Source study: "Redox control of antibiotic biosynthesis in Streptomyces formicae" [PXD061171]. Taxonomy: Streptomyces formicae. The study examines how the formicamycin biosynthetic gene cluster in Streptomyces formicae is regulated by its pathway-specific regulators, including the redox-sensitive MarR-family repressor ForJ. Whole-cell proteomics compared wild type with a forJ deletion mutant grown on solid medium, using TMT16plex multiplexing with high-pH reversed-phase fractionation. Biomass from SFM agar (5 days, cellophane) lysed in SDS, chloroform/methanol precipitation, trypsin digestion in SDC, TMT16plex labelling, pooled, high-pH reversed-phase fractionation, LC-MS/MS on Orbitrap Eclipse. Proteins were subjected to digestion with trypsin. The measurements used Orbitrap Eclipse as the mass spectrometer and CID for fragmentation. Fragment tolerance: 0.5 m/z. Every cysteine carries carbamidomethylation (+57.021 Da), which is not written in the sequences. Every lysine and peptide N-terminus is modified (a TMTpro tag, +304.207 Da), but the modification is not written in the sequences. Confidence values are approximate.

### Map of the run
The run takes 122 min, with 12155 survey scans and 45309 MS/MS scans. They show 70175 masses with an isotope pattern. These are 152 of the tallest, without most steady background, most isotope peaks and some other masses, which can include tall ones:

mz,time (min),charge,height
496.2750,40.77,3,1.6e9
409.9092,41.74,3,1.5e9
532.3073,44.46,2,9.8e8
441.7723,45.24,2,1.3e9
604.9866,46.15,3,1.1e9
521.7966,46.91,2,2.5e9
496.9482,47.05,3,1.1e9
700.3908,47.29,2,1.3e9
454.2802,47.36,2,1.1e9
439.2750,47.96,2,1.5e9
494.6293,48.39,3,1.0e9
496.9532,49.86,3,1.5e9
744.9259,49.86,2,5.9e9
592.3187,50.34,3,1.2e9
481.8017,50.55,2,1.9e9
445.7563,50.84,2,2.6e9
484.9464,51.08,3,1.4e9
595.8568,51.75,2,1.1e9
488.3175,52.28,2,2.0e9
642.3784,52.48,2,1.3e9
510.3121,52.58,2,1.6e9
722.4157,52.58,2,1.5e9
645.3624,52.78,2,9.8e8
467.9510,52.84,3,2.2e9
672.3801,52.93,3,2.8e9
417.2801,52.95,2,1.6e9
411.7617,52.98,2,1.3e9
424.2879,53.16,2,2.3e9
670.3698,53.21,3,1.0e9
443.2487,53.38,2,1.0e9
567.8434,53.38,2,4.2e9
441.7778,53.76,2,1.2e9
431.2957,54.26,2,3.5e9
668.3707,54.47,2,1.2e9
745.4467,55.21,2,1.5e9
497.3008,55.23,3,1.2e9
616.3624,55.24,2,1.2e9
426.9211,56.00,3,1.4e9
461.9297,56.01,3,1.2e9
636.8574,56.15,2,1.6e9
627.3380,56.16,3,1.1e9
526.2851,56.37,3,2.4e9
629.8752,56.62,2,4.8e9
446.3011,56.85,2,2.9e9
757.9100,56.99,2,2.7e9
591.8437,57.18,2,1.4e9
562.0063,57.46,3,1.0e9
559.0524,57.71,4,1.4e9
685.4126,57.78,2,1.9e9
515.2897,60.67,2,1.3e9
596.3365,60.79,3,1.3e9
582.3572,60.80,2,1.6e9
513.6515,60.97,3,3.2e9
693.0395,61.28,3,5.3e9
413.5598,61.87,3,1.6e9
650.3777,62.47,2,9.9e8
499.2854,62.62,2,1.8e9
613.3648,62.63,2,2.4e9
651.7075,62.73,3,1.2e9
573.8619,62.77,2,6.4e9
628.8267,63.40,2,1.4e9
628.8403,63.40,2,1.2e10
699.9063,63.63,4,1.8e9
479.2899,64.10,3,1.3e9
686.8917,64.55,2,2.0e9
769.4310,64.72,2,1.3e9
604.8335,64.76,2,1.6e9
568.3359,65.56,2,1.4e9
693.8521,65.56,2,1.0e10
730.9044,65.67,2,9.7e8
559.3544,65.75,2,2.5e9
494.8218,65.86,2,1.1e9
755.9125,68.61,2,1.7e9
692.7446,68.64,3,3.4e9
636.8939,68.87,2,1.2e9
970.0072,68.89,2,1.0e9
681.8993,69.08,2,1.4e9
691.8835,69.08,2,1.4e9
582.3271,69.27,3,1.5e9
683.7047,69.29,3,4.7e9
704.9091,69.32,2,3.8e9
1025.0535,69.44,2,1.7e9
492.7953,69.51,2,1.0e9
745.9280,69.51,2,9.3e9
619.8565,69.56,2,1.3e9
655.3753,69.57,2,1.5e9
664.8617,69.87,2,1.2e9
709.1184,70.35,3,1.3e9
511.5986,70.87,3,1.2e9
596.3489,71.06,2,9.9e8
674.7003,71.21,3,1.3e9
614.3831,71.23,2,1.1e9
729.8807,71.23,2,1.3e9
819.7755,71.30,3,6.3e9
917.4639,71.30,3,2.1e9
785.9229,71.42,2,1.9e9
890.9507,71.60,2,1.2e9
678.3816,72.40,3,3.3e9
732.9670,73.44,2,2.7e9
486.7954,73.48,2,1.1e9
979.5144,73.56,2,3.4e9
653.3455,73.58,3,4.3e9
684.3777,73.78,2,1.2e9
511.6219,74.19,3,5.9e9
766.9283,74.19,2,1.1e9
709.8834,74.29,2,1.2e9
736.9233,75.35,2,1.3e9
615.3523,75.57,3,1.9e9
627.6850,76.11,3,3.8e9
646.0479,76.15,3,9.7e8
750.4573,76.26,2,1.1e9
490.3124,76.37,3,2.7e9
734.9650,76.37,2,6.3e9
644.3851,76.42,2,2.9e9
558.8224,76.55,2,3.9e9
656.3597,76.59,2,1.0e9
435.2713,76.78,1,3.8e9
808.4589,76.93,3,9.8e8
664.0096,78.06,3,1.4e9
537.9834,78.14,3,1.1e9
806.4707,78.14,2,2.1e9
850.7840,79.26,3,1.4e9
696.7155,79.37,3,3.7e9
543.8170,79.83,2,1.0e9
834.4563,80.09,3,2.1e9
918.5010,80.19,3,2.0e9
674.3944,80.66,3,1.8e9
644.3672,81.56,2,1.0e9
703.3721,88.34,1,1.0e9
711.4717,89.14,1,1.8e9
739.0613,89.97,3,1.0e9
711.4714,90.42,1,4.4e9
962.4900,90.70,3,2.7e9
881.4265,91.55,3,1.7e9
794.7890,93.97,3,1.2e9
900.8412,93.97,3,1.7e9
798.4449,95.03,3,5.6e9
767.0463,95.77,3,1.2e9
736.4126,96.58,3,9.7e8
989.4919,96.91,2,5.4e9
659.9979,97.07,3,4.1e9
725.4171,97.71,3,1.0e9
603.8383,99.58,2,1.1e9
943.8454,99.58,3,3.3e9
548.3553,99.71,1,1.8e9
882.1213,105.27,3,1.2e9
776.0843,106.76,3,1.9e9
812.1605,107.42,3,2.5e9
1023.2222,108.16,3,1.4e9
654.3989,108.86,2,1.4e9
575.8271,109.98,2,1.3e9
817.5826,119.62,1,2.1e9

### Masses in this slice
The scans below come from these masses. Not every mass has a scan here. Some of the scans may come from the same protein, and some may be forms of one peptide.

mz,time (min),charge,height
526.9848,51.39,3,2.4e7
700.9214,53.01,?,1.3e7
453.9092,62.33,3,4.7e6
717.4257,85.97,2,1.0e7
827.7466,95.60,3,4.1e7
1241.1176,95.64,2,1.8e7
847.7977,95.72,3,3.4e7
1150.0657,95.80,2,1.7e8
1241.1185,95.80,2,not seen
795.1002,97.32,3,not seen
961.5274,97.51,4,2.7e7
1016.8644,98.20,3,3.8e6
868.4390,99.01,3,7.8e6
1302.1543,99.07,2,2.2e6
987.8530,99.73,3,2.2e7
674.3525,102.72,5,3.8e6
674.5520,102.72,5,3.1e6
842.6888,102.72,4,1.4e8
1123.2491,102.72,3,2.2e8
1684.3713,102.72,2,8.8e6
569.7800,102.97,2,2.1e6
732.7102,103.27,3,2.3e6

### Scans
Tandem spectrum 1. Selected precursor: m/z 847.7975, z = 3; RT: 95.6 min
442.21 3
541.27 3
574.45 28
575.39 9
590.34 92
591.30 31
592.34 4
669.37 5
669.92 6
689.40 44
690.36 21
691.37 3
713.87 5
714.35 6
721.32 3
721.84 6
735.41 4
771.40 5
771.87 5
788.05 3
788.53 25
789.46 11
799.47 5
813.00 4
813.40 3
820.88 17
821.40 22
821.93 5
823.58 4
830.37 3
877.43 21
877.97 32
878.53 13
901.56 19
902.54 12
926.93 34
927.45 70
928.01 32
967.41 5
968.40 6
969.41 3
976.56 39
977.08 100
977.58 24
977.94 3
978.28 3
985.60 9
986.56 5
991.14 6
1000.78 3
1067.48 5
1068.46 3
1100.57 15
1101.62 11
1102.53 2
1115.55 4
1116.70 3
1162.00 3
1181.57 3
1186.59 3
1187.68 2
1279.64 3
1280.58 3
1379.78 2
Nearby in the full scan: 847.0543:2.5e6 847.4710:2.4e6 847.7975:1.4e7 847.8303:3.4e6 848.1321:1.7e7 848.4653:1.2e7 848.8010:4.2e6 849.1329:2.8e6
Peaks accounted for:
574.45  b3
575.39  b3 13C
590.34  y6
591.30  y6 13C
669.37  b11-H2O++
689.40  y7
690.36  y7 13C
713.87  b12++
788.53  y8
789.46  y8 13C
799.47  b6
821.40  b14++
877.97  b15++
901.56  y9
902.54  y9 13C
927.45  b16++
976.56  b17++
985.60  b7
986.56  b7 13C
1100.57  b8
1101.62  b8 13C
1115.55  y11
1116.70  y11 13C
1186.59  y12
Possible identities:
1) VAVPGAWDPSAADVIVVPGGGFR (confidence 0.99)

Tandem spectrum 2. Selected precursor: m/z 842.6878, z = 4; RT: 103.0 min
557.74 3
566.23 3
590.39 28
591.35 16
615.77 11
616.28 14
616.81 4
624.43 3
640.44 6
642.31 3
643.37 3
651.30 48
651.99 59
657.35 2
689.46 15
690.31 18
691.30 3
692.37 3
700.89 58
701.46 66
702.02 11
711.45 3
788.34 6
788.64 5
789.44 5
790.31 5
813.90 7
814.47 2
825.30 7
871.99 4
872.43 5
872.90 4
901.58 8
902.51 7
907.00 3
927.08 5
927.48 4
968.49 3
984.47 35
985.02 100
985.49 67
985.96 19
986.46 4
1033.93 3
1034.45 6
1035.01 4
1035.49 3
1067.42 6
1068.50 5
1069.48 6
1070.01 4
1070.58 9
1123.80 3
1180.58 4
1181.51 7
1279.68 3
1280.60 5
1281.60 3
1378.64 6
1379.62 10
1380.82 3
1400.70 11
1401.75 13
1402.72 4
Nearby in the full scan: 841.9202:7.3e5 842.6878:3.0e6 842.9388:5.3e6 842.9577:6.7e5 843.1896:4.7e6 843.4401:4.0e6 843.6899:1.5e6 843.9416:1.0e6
Relative to scan 1, the neutral mass is about 826.35 Da heavier. The peaks in common include scan 1's y6, y7 and y9. Shifted by that mass: scan 1's b3 to 1400.70 (b11 here).
Peaks accounted for:
590.39  y6
624.43  b3
651.30  b10++
689.46  y7
700.89  b11++
711.45  b4
871.99  y17++
901.58  y9
984.47  y20++
1400.70  b11
Possible identities:
1) FTASFGTDVAVPGAWDPSAADVIVVPGGGFR (confidence 0.90)

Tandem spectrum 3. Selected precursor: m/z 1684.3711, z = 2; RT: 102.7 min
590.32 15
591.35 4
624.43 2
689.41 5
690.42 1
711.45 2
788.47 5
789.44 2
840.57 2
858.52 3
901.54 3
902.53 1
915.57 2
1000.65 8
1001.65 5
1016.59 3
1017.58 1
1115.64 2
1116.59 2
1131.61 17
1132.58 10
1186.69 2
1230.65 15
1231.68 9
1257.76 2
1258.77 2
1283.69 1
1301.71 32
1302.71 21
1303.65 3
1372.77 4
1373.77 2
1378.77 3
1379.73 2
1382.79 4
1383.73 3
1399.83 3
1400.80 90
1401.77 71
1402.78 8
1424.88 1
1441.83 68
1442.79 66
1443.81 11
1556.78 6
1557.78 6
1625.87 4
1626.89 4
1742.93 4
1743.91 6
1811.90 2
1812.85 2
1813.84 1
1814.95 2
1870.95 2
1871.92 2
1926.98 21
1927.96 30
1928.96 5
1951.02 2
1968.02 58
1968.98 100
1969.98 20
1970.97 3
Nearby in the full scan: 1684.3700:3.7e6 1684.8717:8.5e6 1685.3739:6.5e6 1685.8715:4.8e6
The same neutral mass as scan 2, at another charge and at about the same time. Shared peaks include scan 2's b3, b4, b11, y6, y7 and y9.
Peaks accounted for:
590.32  y6
591.35  y6 13C
624.43  b3
689.41  y7
690.42  y7 13C
711.45  b4
788.47  y8
789.44  y8 13C
858.52  b5
901.54  y9
902.53  y9 13C
915.57  b6
1000.65  y10
1001.65  y10 13C
1016.59  b7
1017.58  b7 13C
1115.64  y11
1116.59  y11 13C
1131.61  b8
1132.58  b8 13C
1186.69  y12
1230.65  b9
1231.68  b9 13C
1257.76  y13
1258.77  y13 13C
1283.69  b10-H2O
1301.71  b10
1302.71  b10 13C
1382.79  b11-H2O
1400.80  b11
1401.77  b11 13C
1441.83  y15
1442.79  y15 13C
1556.78  y16
1557.78  y16 13C
1625.87  b14
1626.89  b14 13C
1742.93  y17
1811.90  b15
1812.85  b15 13C
1926.98  b16
1927.96  b16 13C
1968.02  y20
Possible identities:
1) FTASFGTDVAVPGAWDPSAADVIVVPGGGFR (confidence 0.99)

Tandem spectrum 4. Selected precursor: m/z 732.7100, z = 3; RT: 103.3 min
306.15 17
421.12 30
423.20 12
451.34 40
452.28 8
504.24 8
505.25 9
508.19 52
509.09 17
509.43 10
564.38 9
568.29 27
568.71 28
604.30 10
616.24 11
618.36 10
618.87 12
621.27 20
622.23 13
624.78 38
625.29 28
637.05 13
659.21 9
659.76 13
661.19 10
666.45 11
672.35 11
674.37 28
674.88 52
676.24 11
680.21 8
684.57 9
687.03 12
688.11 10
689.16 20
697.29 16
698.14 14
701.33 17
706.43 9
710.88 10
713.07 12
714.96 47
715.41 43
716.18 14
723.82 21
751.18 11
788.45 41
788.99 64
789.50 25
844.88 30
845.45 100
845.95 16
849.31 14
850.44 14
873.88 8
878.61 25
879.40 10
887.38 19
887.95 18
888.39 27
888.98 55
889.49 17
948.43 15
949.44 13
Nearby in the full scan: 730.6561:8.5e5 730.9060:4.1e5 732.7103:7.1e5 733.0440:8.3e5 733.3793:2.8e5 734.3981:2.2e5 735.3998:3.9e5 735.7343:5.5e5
Peaks accounted for:
306.15  y2
421.12  y3
508.19  y4
509.09  y4 13C
568.29  b8++
621.27  y5
624.78  b9++
659.76  y11++
674.37  b10++
706.43  b4
788.45  b12++
845.45  b13++
849.31  y7
888.39  b14++
948.43  y8
Possible identities:
1) QGSETAQELVDLLSDMR (confidence 0.99)

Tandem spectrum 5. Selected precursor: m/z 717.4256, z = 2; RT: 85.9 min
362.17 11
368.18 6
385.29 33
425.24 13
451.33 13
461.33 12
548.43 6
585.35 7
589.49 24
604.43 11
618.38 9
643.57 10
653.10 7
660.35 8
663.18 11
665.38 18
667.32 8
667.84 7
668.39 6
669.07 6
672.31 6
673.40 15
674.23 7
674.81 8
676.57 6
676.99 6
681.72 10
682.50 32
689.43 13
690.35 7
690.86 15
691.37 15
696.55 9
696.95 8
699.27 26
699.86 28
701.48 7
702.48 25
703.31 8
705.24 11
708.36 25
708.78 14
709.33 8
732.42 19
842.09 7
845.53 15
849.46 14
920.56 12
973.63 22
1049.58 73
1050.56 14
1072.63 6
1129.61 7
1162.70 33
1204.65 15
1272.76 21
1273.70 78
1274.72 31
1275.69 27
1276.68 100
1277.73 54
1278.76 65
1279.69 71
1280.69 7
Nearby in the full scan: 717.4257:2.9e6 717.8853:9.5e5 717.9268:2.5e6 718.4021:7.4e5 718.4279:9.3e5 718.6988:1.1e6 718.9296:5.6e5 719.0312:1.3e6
Peaks accounted for:
362.17  b1
368.18  y3-NH3
385.29  y3
461.33  b2
585.35  y5
589.49  b3
702.48  b4
703.31  b4 13C
708.36  precursor-H2O++
732.42  y6
845.53  y7
849.46  b5
920.56  b6
973.63  y8
1049.58  b7
1050.56  b7 13C
1072.63  y9
1162.70  b8
Possible identities:
1) GVQLFAELPR (confidence 0.99)

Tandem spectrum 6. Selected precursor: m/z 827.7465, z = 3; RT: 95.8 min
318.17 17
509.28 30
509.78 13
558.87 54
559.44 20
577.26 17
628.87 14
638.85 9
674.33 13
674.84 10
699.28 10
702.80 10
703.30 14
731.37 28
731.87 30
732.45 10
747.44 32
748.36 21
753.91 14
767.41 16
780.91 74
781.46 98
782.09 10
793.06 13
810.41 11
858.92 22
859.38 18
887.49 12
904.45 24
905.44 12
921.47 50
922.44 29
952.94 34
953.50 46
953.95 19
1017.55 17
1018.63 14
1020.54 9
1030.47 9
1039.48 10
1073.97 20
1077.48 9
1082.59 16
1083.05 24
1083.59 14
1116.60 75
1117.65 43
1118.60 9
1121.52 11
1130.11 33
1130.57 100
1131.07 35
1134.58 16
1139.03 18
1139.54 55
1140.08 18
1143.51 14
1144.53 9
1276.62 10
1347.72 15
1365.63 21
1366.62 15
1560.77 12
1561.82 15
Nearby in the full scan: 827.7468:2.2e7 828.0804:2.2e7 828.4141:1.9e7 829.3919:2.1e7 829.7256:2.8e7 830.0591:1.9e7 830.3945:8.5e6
Peaks accounted for:
318.17  y2
509.28  b7++
558.87  b8++ or y12-H2O++
577.26  y5
702.80  b11++
731.87  b12++
747.44  y7
780.91  b13++
858.92  b15-H2O++
887.49  b6-NH3 or b16-H2O++
904.45  b6
905.44  b6 13C
921.47  y9
922.44  y9 13C
952.94  b17++
1017.55  b7
1018.63  b7 13C
1020.54  y10
1077.48  y11
1082.59  b20++
1116.60  b8
1117.65  b8 13C
1130.11  b21-H2O++
1134.58  y12
1139.54  b21++
1276.62  b9
1347.72  b10
1365.63  y14
1366.62  y14 13C
1560.77  b13
Possible identities:
1) VVDDGNLVCAGGVSSGIDGSLW (confidence 0.99)

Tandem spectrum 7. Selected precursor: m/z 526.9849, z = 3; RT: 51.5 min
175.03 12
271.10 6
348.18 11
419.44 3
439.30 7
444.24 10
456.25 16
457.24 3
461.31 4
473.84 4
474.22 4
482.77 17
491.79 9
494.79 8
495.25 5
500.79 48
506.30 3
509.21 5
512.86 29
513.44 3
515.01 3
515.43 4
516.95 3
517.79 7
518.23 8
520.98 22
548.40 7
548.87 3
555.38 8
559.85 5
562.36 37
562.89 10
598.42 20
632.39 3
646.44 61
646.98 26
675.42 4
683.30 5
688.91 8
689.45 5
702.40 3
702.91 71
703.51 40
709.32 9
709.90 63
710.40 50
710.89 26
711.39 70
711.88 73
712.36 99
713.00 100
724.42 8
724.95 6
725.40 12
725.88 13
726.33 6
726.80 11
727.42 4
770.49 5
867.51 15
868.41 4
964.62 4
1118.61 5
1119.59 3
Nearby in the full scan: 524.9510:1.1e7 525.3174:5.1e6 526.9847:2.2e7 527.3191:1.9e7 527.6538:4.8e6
Peaks accounted for:
175.03  y1
439.30  y4-NH3
456.25  y4
457.24  y4 13C
461.31  b1
482.77  y9++
512.86  b7++
520.98  precursor-H2O+++
555.38  y5
559.85  y11++
562.36  b8++
598.42  b3-NH3
646.44  b10++
683.30  y6
702.91  b11++
712.36  b4
770.49  y7
867.51  y8
868.41  y8 13C
964.62  y9
1118.61  y11
1119.59  y11 13C
Possible identities:
1) RPGPPSQVPALR (confidence 0.99)

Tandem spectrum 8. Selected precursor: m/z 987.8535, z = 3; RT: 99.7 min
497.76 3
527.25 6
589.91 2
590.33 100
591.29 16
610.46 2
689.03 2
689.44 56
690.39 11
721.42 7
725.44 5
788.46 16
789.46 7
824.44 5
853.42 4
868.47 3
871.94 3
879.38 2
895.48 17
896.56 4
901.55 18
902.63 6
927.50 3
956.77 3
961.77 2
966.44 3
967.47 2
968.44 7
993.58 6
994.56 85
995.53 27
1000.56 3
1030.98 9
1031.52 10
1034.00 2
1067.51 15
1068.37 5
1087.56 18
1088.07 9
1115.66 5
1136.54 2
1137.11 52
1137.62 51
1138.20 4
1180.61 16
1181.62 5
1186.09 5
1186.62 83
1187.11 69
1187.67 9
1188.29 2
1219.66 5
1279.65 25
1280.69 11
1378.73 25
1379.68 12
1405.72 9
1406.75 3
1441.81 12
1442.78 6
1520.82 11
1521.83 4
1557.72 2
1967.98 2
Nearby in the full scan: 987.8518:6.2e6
Against scan 2, this peptide measures about 406.18 Da lighter. Shared peaks include that scan's y6, y7, y9 and y17++. Moved by the same mass, divided by the ion's charge: that scan's b11 to 994.56 (b7 here), b11++ to 497.76 (b7++ here).
Peaks accounted for:
497.76  b7++
590.33  y6
591.29  y6 13C
610.46  b3
689.44  y7
690.39  y7 13C
721.42  y15++
725.44  b4
788.46  y8
789.46  y8 13C
824.44  b5
853.42  b14++
871.94  y17++
895.48  b6
896.56  b6 13C
901.55  y9
902.63  y9 13C
994.56  b7
995.53  b7 13C
1000.56  y10
1030.98  b18++
1034.00  y21++
1087.56  b19++
1115.66  y11
1137.11  b20++
1187.11  b21++
1219.66  b10
1405.72  b11
1406.75  b11 13C
1441.81  y15
1442.78  y15 13C
1520.82  b12
1521.83  b12 13C
1967.98  y20
Possible identities:
1) FGTDVAVPGAWDPSAADVIVVPGGGFR (confidence 0.99)

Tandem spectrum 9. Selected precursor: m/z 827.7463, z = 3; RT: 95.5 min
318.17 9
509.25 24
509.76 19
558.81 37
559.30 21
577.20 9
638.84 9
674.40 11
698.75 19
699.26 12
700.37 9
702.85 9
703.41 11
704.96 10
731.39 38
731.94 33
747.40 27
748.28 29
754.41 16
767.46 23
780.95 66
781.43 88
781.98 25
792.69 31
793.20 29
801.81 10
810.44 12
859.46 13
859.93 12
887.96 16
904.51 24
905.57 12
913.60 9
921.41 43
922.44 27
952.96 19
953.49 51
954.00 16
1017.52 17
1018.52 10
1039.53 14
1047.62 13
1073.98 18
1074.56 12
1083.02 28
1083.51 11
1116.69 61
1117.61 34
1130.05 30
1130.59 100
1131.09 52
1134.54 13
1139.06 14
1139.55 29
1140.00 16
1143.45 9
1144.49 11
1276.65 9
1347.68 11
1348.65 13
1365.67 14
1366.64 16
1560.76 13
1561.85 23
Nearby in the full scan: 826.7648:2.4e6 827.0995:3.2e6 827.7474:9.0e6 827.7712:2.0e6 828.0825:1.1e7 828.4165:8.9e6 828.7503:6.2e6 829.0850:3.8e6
The same precursor as scan 6 and at about the same time. Recurring here: scan 6's b20++, b21++, y2, y5, y7, y9, y12 and y14.
Peaks accounted for:
318.17  y2
558.81  b8++ or y12-H2O++
577.20  y5
702.85  b11++
731.39  b12++
747.40  y7
780.95  b13++
904.51  b6
905.57  b6 13C
921.41  y9
922.44  y9 13C
953.49  b17++
1017.52  b7
1018.52  b7 13C
1083.02  b20++
1116.69  b8
1117.61  b8 13C
1130.05  b21-H2O++
1134.54  y12
1139.55  b21++
1276.65  b9
1347.68  b10
1365.67  y14
1560.76  b13
Possible identities:
1) VVDDGNLVCAGGVSSGIDGSLW (confidence 0.90)

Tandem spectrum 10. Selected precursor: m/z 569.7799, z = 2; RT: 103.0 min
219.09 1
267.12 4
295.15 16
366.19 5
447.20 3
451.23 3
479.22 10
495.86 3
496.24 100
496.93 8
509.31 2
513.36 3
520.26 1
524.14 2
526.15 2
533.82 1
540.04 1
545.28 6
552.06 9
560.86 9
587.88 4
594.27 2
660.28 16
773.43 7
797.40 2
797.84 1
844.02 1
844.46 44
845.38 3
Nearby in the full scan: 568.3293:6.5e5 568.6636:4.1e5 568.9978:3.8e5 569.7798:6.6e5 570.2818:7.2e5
Peaks accounted for: none made
Possible identities: no confident match

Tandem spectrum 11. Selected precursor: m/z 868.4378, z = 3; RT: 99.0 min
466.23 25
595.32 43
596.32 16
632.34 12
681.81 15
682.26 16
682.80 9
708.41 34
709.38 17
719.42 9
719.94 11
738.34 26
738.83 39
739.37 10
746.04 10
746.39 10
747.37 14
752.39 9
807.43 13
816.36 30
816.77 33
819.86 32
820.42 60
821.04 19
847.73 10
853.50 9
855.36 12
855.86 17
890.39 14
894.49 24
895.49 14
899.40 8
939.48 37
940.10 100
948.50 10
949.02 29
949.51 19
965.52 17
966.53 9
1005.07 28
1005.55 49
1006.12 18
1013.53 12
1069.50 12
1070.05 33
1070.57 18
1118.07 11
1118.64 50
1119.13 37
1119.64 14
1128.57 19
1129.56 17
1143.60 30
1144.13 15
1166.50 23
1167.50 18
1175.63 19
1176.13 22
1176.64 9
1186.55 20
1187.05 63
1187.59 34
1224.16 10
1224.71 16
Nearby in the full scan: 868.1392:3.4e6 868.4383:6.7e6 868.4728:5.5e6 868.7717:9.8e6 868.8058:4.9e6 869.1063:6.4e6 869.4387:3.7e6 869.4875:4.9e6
Peaks accounted for:
466.23  y4
595.32  y5
596.32  y5 13C
681.81  b10++
708.41  y6
709.38  y6 13C
719.42  y13++
738.83  b11++
752.39  b4
807.43  y7
819.86  b12++
855.36  b13++
894.49  y8
895.49  y8 13C
939.48  b15-H2O++
948.50  b15++ or y9-NH3
965.52  y9
966.53  y9 13C
1005.07  b16++
1069.50  b17++
1128.57  y10
1129.56  y10 13C
1166.50  b8
1167.50  b8 13C
1187.05  b19++
Possible identities:
1) SCAEIADDPVLYASVLEFSGR (confidence 0.90)

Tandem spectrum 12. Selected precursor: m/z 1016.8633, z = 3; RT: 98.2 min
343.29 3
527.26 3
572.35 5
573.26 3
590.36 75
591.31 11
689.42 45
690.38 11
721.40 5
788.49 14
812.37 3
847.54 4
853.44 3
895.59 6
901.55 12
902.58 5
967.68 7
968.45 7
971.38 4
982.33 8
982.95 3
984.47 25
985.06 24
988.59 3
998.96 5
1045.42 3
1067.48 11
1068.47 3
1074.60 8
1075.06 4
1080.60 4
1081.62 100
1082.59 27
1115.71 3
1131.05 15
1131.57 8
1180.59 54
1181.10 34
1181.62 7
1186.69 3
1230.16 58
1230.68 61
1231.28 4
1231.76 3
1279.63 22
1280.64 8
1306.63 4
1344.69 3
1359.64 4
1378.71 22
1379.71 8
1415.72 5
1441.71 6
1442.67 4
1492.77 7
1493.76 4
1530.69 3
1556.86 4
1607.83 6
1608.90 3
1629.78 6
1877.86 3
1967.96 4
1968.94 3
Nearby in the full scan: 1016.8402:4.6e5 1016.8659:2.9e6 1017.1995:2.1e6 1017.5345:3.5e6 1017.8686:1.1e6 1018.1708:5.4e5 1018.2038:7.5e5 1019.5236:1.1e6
Against scan 8, this peptide measures about 87.03 Da heavier. The peaks in common include that scan's y6, y7, y8, y9, y11, y15, y15++ and y20. Moved by the same mass: scan 8's b4 to 812.37 (b5 here), b7 to 1081.62 (b8 here), b10 to 1306.63 (b11 here), b11 to 1492.77 (b12 here), b12 to 1607.83 (b13 here).
Peaks accounted for:
572.35  y6-H2O
590.36  y6
591.31  y6 13C
689.42  y7
690.38  y7 13C
721.40  y15++
788.49  y8
812.37  b5
901.55  y9
902.58  y9 13C
967.68  b17++
984.47  y20++
1074.60  b19++
1081.62  b8
1082.59  b8 13C
1115.71  y11
1131.05  b20++
1180.59  b21++
1186.69  y12
1230.16  b22++
1306.63  b11
1344.69  y14
1441.71  y15
1442.67  y15 13C
1492.77  b12
1493.76  b12 13C
1556.86  y16
1607.83  b13
1608.90  b13 13C
1967.96  y20
1968.94  y20 13C
Possible identities:
1) SFGTDVAVPGAWDPSAADVIVVPGGGFR (confidence 0.90)

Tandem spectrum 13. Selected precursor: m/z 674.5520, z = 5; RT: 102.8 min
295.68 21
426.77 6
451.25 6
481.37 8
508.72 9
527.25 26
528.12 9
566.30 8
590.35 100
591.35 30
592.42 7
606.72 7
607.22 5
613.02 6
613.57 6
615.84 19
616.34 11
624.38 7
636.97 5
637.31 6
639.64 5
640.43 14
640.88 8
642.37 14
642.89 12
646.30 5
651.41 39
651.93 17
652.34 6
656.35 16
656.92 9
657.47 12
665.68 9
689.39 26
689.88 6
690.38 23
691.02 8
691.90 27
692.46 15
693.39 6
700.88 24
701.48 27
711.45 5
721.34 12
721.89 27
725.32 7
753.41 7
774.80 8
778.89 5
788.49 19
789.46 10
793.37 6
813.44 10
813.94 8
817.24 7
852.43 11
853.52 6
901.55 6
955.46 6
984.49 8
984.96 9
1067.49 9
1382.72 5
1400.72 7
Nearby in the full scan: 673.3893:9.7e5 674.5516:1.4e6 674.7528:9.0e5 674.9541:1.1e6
Peaks accounted for:
295.68  y6++
590.35  y6
591.35  y6 13C
615.84  b9++
624.38  b3
651.41  b10++
689.39  y7
700.88  b11++
711.45  b4
721.34  y15++
778.89  y16++
788.49  y8
789.46  y8 13C
813.44  b14++
901.55  y9
984.96  y20++
1382.72  b11-H2O
1400.72  b11
Possible identities:
1) FTASFGTDVAVPGAWDPSAADVIVVPGGGFR selected as M+1 (confidence 0.90)

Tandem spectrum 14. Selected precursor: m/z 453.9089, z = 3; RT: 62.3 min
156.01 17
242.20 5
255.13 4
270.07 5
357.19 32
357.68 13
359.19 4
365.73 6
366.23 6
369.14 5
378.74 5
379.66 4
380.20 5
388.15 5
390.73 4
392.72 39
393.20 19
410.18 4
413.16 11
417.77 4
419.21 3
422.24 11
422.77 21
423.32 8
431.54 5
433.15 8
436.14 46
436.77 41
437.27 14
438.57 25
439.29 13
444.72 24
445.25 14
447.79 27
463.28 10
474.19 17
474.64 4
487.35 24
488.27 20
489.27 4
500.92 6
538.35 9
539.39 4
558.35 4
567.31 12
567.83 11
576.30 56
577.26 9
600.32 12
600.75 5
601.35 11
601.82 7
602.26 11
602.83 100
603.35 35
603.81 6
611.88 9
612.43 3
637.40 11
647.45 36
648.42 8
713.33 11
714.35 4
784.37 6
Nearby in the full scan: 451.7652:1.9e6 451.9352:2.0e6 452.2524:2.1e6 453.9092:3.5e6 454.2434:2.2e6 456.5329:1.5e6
Peaks accounted for:
156.01  y1
357.19  y5++
392.72  y6++ or b5++
413.16  y3
445.25  b2-H2O
463.28  b2
474.19  b6++
567.31  b7++
576.30  y4 or b3
602.83  b8++
647.45  b4
648.42  b4 13C
713.33  y5
714.35  y5 13C
Possible identities:
1) SALAHYWAH (confidence 0.99)

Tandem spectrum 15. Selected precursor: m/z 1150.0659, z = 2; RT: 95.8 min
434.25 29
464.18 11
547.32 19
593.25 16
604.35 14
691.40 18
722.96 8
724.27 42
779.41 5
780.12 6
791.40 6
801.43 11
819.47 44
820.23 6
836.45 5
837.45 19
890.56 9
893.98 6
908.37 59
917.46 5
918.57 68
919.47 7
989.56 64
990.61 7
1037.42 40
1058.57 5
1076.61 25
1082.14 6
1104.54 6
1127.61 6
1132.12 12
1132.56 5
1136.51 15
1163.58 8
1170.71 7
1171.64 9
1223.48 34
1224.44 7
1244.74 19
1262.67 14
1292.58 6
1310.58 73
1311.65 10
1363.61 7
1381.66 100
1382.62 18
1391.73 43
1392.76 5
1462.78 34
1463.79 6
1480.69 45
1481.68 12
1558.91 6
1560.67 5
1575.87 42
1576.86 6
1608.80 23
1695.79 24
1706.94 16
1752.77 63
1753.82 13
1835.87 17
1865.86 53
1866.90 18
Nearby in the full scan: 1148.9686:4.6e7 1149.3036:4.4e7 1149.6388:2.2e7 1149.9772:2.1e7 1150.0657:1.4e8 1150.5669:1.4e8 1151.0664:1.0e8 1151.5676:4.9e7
Peaks accounted for:
434.25  b1
464.18  y3
547.32  b2
593.25  y4
604.35  b3
691.40  b4
724.27  y5
791.40  a5
801.43  b5-H2O
819.47  b5
837.45  y6
890.56  a6
908.37  y7
918.57  b6
919.47  b6 13C
989.56  b7
990.61  b7 13C
1037.42  y8
1058.57  b8-H2O
1076.61  b8
1136.51  y9
1163.58  b9
1223.48  y10
1224.44  y10 13C
1244.74  b10-H2O
1262.67  b10
1292.58  y11-H2O
1310.58  y11
1311.65  y11 13C
1363.61  y12-H2O
1381.66  y12
1382.62  y12 13C
1391.73  b11
1392.76  b11 13C
1462.78  b12
1463.79  b12 13C
1480.69  y13
1481.68  y13 13C
1558.91  b13-NH3
1575.87  b13
1576.86  b13 13C
1608.80  y14
1695.79  y15
1706.94  b14
1752.77  y16
1753.82  y16 13C
1835.87  b15
1865.86  y17
1866.90  y17 13C
Possible identities:
1) ELGSQVASSVEALMECER (confidence 0.99)

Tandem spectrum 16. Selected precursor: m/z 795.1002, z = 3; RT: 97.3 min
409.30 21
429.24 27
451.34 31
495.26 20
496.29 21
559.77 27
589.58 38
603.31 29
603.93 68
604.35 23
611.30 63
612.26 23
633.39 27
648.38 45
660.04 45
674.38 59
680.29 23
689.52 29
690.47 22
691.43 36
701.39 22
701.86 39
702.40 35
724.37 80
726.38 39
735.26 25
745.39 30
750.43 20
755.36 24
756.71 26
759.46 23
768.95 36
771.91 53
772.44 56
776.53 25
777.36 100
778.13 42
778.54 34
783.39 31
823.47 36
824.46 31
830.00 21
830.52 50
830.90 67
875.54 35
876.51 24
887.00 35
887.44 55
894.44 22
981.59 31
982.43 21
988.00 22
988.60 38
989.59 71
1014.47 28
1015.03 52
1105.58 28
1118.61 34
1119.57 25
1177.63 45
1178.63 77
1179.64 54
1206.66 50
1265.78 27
Peaks accounted for:
409.30  y3
495.26  b8++
496.29  y4
589.58  y11++
603.31  b10++
611.30  y5
612.26  y5 13C
689.52  b4
701.86  b12++
724.37  y6
745.39  b13++ or y15-H2O++
776.53  b5
823.47  y7
830.00  b15++
875.54  b6
887.00  b16++
894.44  y8
981.59  y9
982.43  y9 13C
988.00  b18++
989.59  b8
1118.61  b9
1119.57  b9 13C
1177.63  y11
Possible identities:
1) LSALSVGGESPVSAVLDSAYR selected as M+1 (confidence 0.99)

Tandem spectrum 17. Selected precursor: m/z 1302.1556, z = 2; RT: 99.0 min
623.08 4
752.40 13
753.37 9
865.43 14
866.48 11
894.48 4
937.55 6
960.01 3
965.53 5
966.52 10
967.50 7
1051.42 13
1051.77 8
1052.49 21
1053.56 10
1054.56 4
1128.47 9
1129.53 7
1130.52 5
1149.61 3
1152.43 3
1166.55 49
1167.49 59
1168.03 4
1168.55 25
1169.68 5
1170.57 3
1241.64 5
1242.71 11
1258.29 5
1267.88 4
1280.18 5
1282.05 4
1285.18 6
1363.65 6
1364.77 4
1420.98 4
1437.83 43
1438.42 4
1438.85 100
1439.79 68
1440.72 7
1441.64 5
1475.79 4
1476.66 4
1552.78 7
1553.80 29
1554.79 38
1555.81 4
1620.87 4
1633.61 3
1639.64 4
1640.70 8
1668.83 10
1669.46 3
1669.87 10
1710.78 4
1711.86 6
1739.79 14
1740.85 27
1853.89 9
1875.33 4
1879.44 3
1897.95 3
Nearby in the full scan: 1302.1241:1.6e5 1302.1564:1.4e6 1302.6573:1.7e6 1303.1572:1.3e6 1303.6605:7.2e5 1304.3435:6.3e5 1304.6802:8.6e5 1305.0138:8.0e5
Same neutral mass as scan 11, in a different charge state and at about the same time. The peaks in common include scan 11's b4, b8, y8, y9 and y10.
Peaks accounted for:
752.40  b4
865.43  b5
894.48  y8
965.53  y9
1051.42  b7
1128.47  y10
1129.53  y10 13C
1166.55  b8
1241.64  y11
1437.83  y13
1475.79  b11
1476.66  b11 13C
1552.78  y14
1620.87  b12-H2O
Possible identities:
1) SCAEIADDPVLYASVLEFSGR (confidence 0.90)

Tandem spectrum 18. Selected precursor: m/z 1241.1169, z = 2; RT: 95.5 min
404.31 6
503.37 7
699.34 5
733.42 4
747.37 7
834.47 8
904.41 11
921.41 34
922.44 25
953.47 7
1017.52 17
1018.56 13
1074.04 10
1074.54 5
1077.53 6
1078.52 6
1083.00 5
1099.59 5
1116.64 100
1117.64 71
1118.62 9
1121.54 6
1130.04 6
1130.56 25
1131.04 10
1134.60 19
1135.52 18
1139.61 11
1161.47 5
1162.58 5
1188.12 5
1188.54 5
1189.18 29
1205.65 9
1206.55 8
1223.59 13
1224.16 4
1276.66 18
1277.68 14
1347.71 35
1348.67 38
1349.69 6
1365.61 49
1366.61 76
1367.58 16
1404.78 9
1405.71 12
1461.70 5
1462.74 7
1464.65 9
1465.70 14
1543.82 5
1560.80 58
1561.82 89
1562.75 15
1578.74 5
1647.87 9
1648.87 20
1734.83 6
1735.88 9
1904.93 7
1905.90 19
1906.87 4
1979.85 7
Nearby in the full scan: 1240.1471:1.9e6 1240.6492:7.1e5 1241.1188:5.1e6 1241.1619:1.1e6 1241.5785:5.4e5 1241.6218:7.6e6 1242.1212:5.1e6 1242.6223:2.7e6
The same neutral mass as scan 6, at another charge and at about the same time. Shared peaks include that scan's b9, b10, b13, y7, y9, y11, y12 and y14.
Peaks accounted for:
404.31  b1
503.37  b2
733.42  b4
747.37  y7
834.47  y8
904.41  b6
921.41  y9
922.44  y9 13C
1017.52  b7
1018.56  b7 13C
1077.53  y11
1099.59  b8-NH3
1116.64  b8
1117.64  b8 13C
1134.60  y12
1205.65  y13
1206.55  y13 13C
1276.66  b9
1277.68  b9 13C
1347.71  b10
1365.61  y14
1404.78  b11
1461.70  b12
1464.65  y15
1543.82  b13-NH3
1560.80  b13
1647.87  b14
1734.83  b15
1904.93  b17
Possible identities:
1) VVDDGNLVCAGGVSSGIDGSLW (confidence 0.99)

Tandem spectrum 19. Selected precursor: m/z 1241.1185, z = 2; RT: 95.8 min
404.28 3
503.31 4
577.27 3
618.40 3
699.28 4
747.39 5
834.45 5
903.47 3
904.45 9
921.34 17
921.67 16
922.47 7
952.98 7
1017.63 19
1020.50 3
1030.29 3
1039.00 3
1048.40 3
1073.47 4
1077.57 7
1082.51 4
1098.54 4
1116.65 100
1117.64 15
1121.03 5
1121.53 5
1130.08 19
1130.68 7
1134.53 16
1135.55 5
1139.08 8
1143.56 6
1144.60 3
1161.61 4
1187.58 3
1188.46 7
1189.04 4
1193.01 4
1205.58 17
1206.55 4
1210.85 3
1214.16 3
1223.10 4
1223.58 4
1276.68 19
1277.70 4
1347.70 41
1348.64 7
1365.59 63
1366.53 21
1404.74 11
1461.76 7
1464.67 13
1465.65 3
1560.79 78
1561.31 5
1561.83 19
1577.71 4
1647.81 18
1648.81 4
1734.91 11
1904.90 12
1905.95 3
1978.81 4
The same precursor as scan 18 and at about the same time. Shared peaks include that scan's y7, y8, y9, y11, y12, y13, y14 and y15.
Peaks accounted for:
404.28  b1
503.31  b2
577.27  y5
618.40  b3
747.39  y7
834.45  y8
903.47  y9-H2O
904.45  b6
921.34  y9
1017.63  b7
1020.50  y10
1077.57  y11
1098.54  b8-H2O
1116.65  b8
1117.64  b8 13C
1134.53  y12
1135.55  y12 13C
1187.58  y13-H2O
1205.58  y13
1206.55  y13 13C
1276.68  b9
1277.70  b9 13C
1347.70  b10
1348.64  b10 13C
1365.59  y14
1366.53  y14 13C
1404.74  b11
1461.76  b12
1464.67  y15
1465.65  y15 13C
1560.79  b13
1577.71  y16
1647.81  b14
1648.81  b14 13C
1734.91  b15
1904.90  b17
1905.95  b17 13C
1978.81  y20
Possible identities:
1) VVDDGNLVCAGGVSSGIDGSLW (confidence 0.99)

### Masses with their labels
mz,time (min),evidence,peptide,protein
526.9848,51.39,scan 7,RPGPPSQVPALR,"Transcriptional regulator, SARP family (A0A291Q8N1)"
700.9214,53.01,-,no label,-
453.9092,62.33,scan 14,SALAHYWAH,"Transcriptional regulator, SARP family (A0A291Q8N1)"
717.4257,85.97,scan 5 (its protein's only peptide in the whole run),GVQLFAELPR,Putative nudix hydrolase YeaB (A0A291QCC5) (rests on one peptide)
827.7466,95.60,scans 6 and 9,VVDDGNLVCAGGVSSGIDGSLW,ThiJ/PfpI family protein (A0A291QN69)
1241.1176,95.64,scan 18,VVDDGNLVCAGGVSSGIDGSLW,ThiJ/PfpI family protein (A0A291QN69)
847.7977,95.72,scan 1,VAVPGAWDPSAADVIVVPGGGFR,ThiJ/PfpI family protein (A0A291QN69)
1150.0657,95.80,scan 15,ELGSQVASSVEALMECER,ThiJ/PfpI family protein (A0A291QN69)
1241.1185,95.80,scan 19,VVDDGNLVCAGGVSSGIDGSLW,ThiJ/PfpI family protein (A0A291QN69)
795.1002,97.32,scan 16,LSALSVGGESPVSAVLDSAYR selected as M+1,"Transcriptional regulator, SARP family (A0A291Q8N1)"
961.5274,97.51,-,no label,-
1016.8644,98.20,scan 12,SFGTDVAVPGAWDPSAADVIVVPGGGFR,ThiJ/PfpI family protein (A0A291QN69)
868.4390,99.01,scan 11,SCAEIADDPVLYASVLEFSGR,"Transcriptional regulator, SARP family (A0A291Q8N1)"
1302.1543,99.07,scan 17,SCAEIADDPVLYASVLEFSGR,"Transcriptional regulator, SARP family (A0A291Q8N1)"
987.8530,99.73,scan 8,FGTDVAVPGAWDPSAADVIVVPGGGFR,ThiJ/PfpI family protein (A0A291QN69)
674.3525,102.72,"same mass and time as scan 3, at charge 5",FTASFGTDVAVPGAWDPSAADVIVVPGGGFR,ThiJ/PfpI family protein (A0A291QN69)
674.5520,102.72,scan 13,FTASFGTDVAVPGAWDPSAADVIVVPGGGFR selected as M+1,ThiJ/PfpI family protein (A0A291QN69)
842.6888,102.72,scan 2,FTASFGTDVAVPGAWDPSAADVIVVPGGGFR,ThiJ/PfpI family protein (A0A291QN69)
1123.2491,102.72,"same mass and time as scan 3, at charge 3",FTASFGTDVAVPGAWDPSAADVIVVPGGGFR,ThiJ/PfpI family protein (A0A291QN69)
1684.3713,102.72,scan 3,FTASFGTDVAVPGAWDPSAADVIVVPGGGFR,ThiJ/PfpI family protein (A0A291QN69)
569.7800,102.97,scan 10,no label,-
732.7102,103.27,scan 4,QGSETAQELVDLLSDMR,"Transcriptional regulator, SARP family (A0A291Q8N1)"

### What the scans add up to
- Scans 1, 2, 3, 6, 8, 9, 12, 13, 15, 18 and 19: 6 peptides of ThiJ/PfpI family protein (KY5_7926c, A0A291QN69). These scans cover residues 79-109, 182-203 and 208-225 of its 235 residues.
- Scans 4, 7, 11, 14, 16 and 17: 5 peptides of Transcriptional regulator, SARP family (KY5_2827, A0A291Q8N1). These scans cover residues 97-113, 135-146, 186-194, 377-397 and 625-645 of its 811 residues.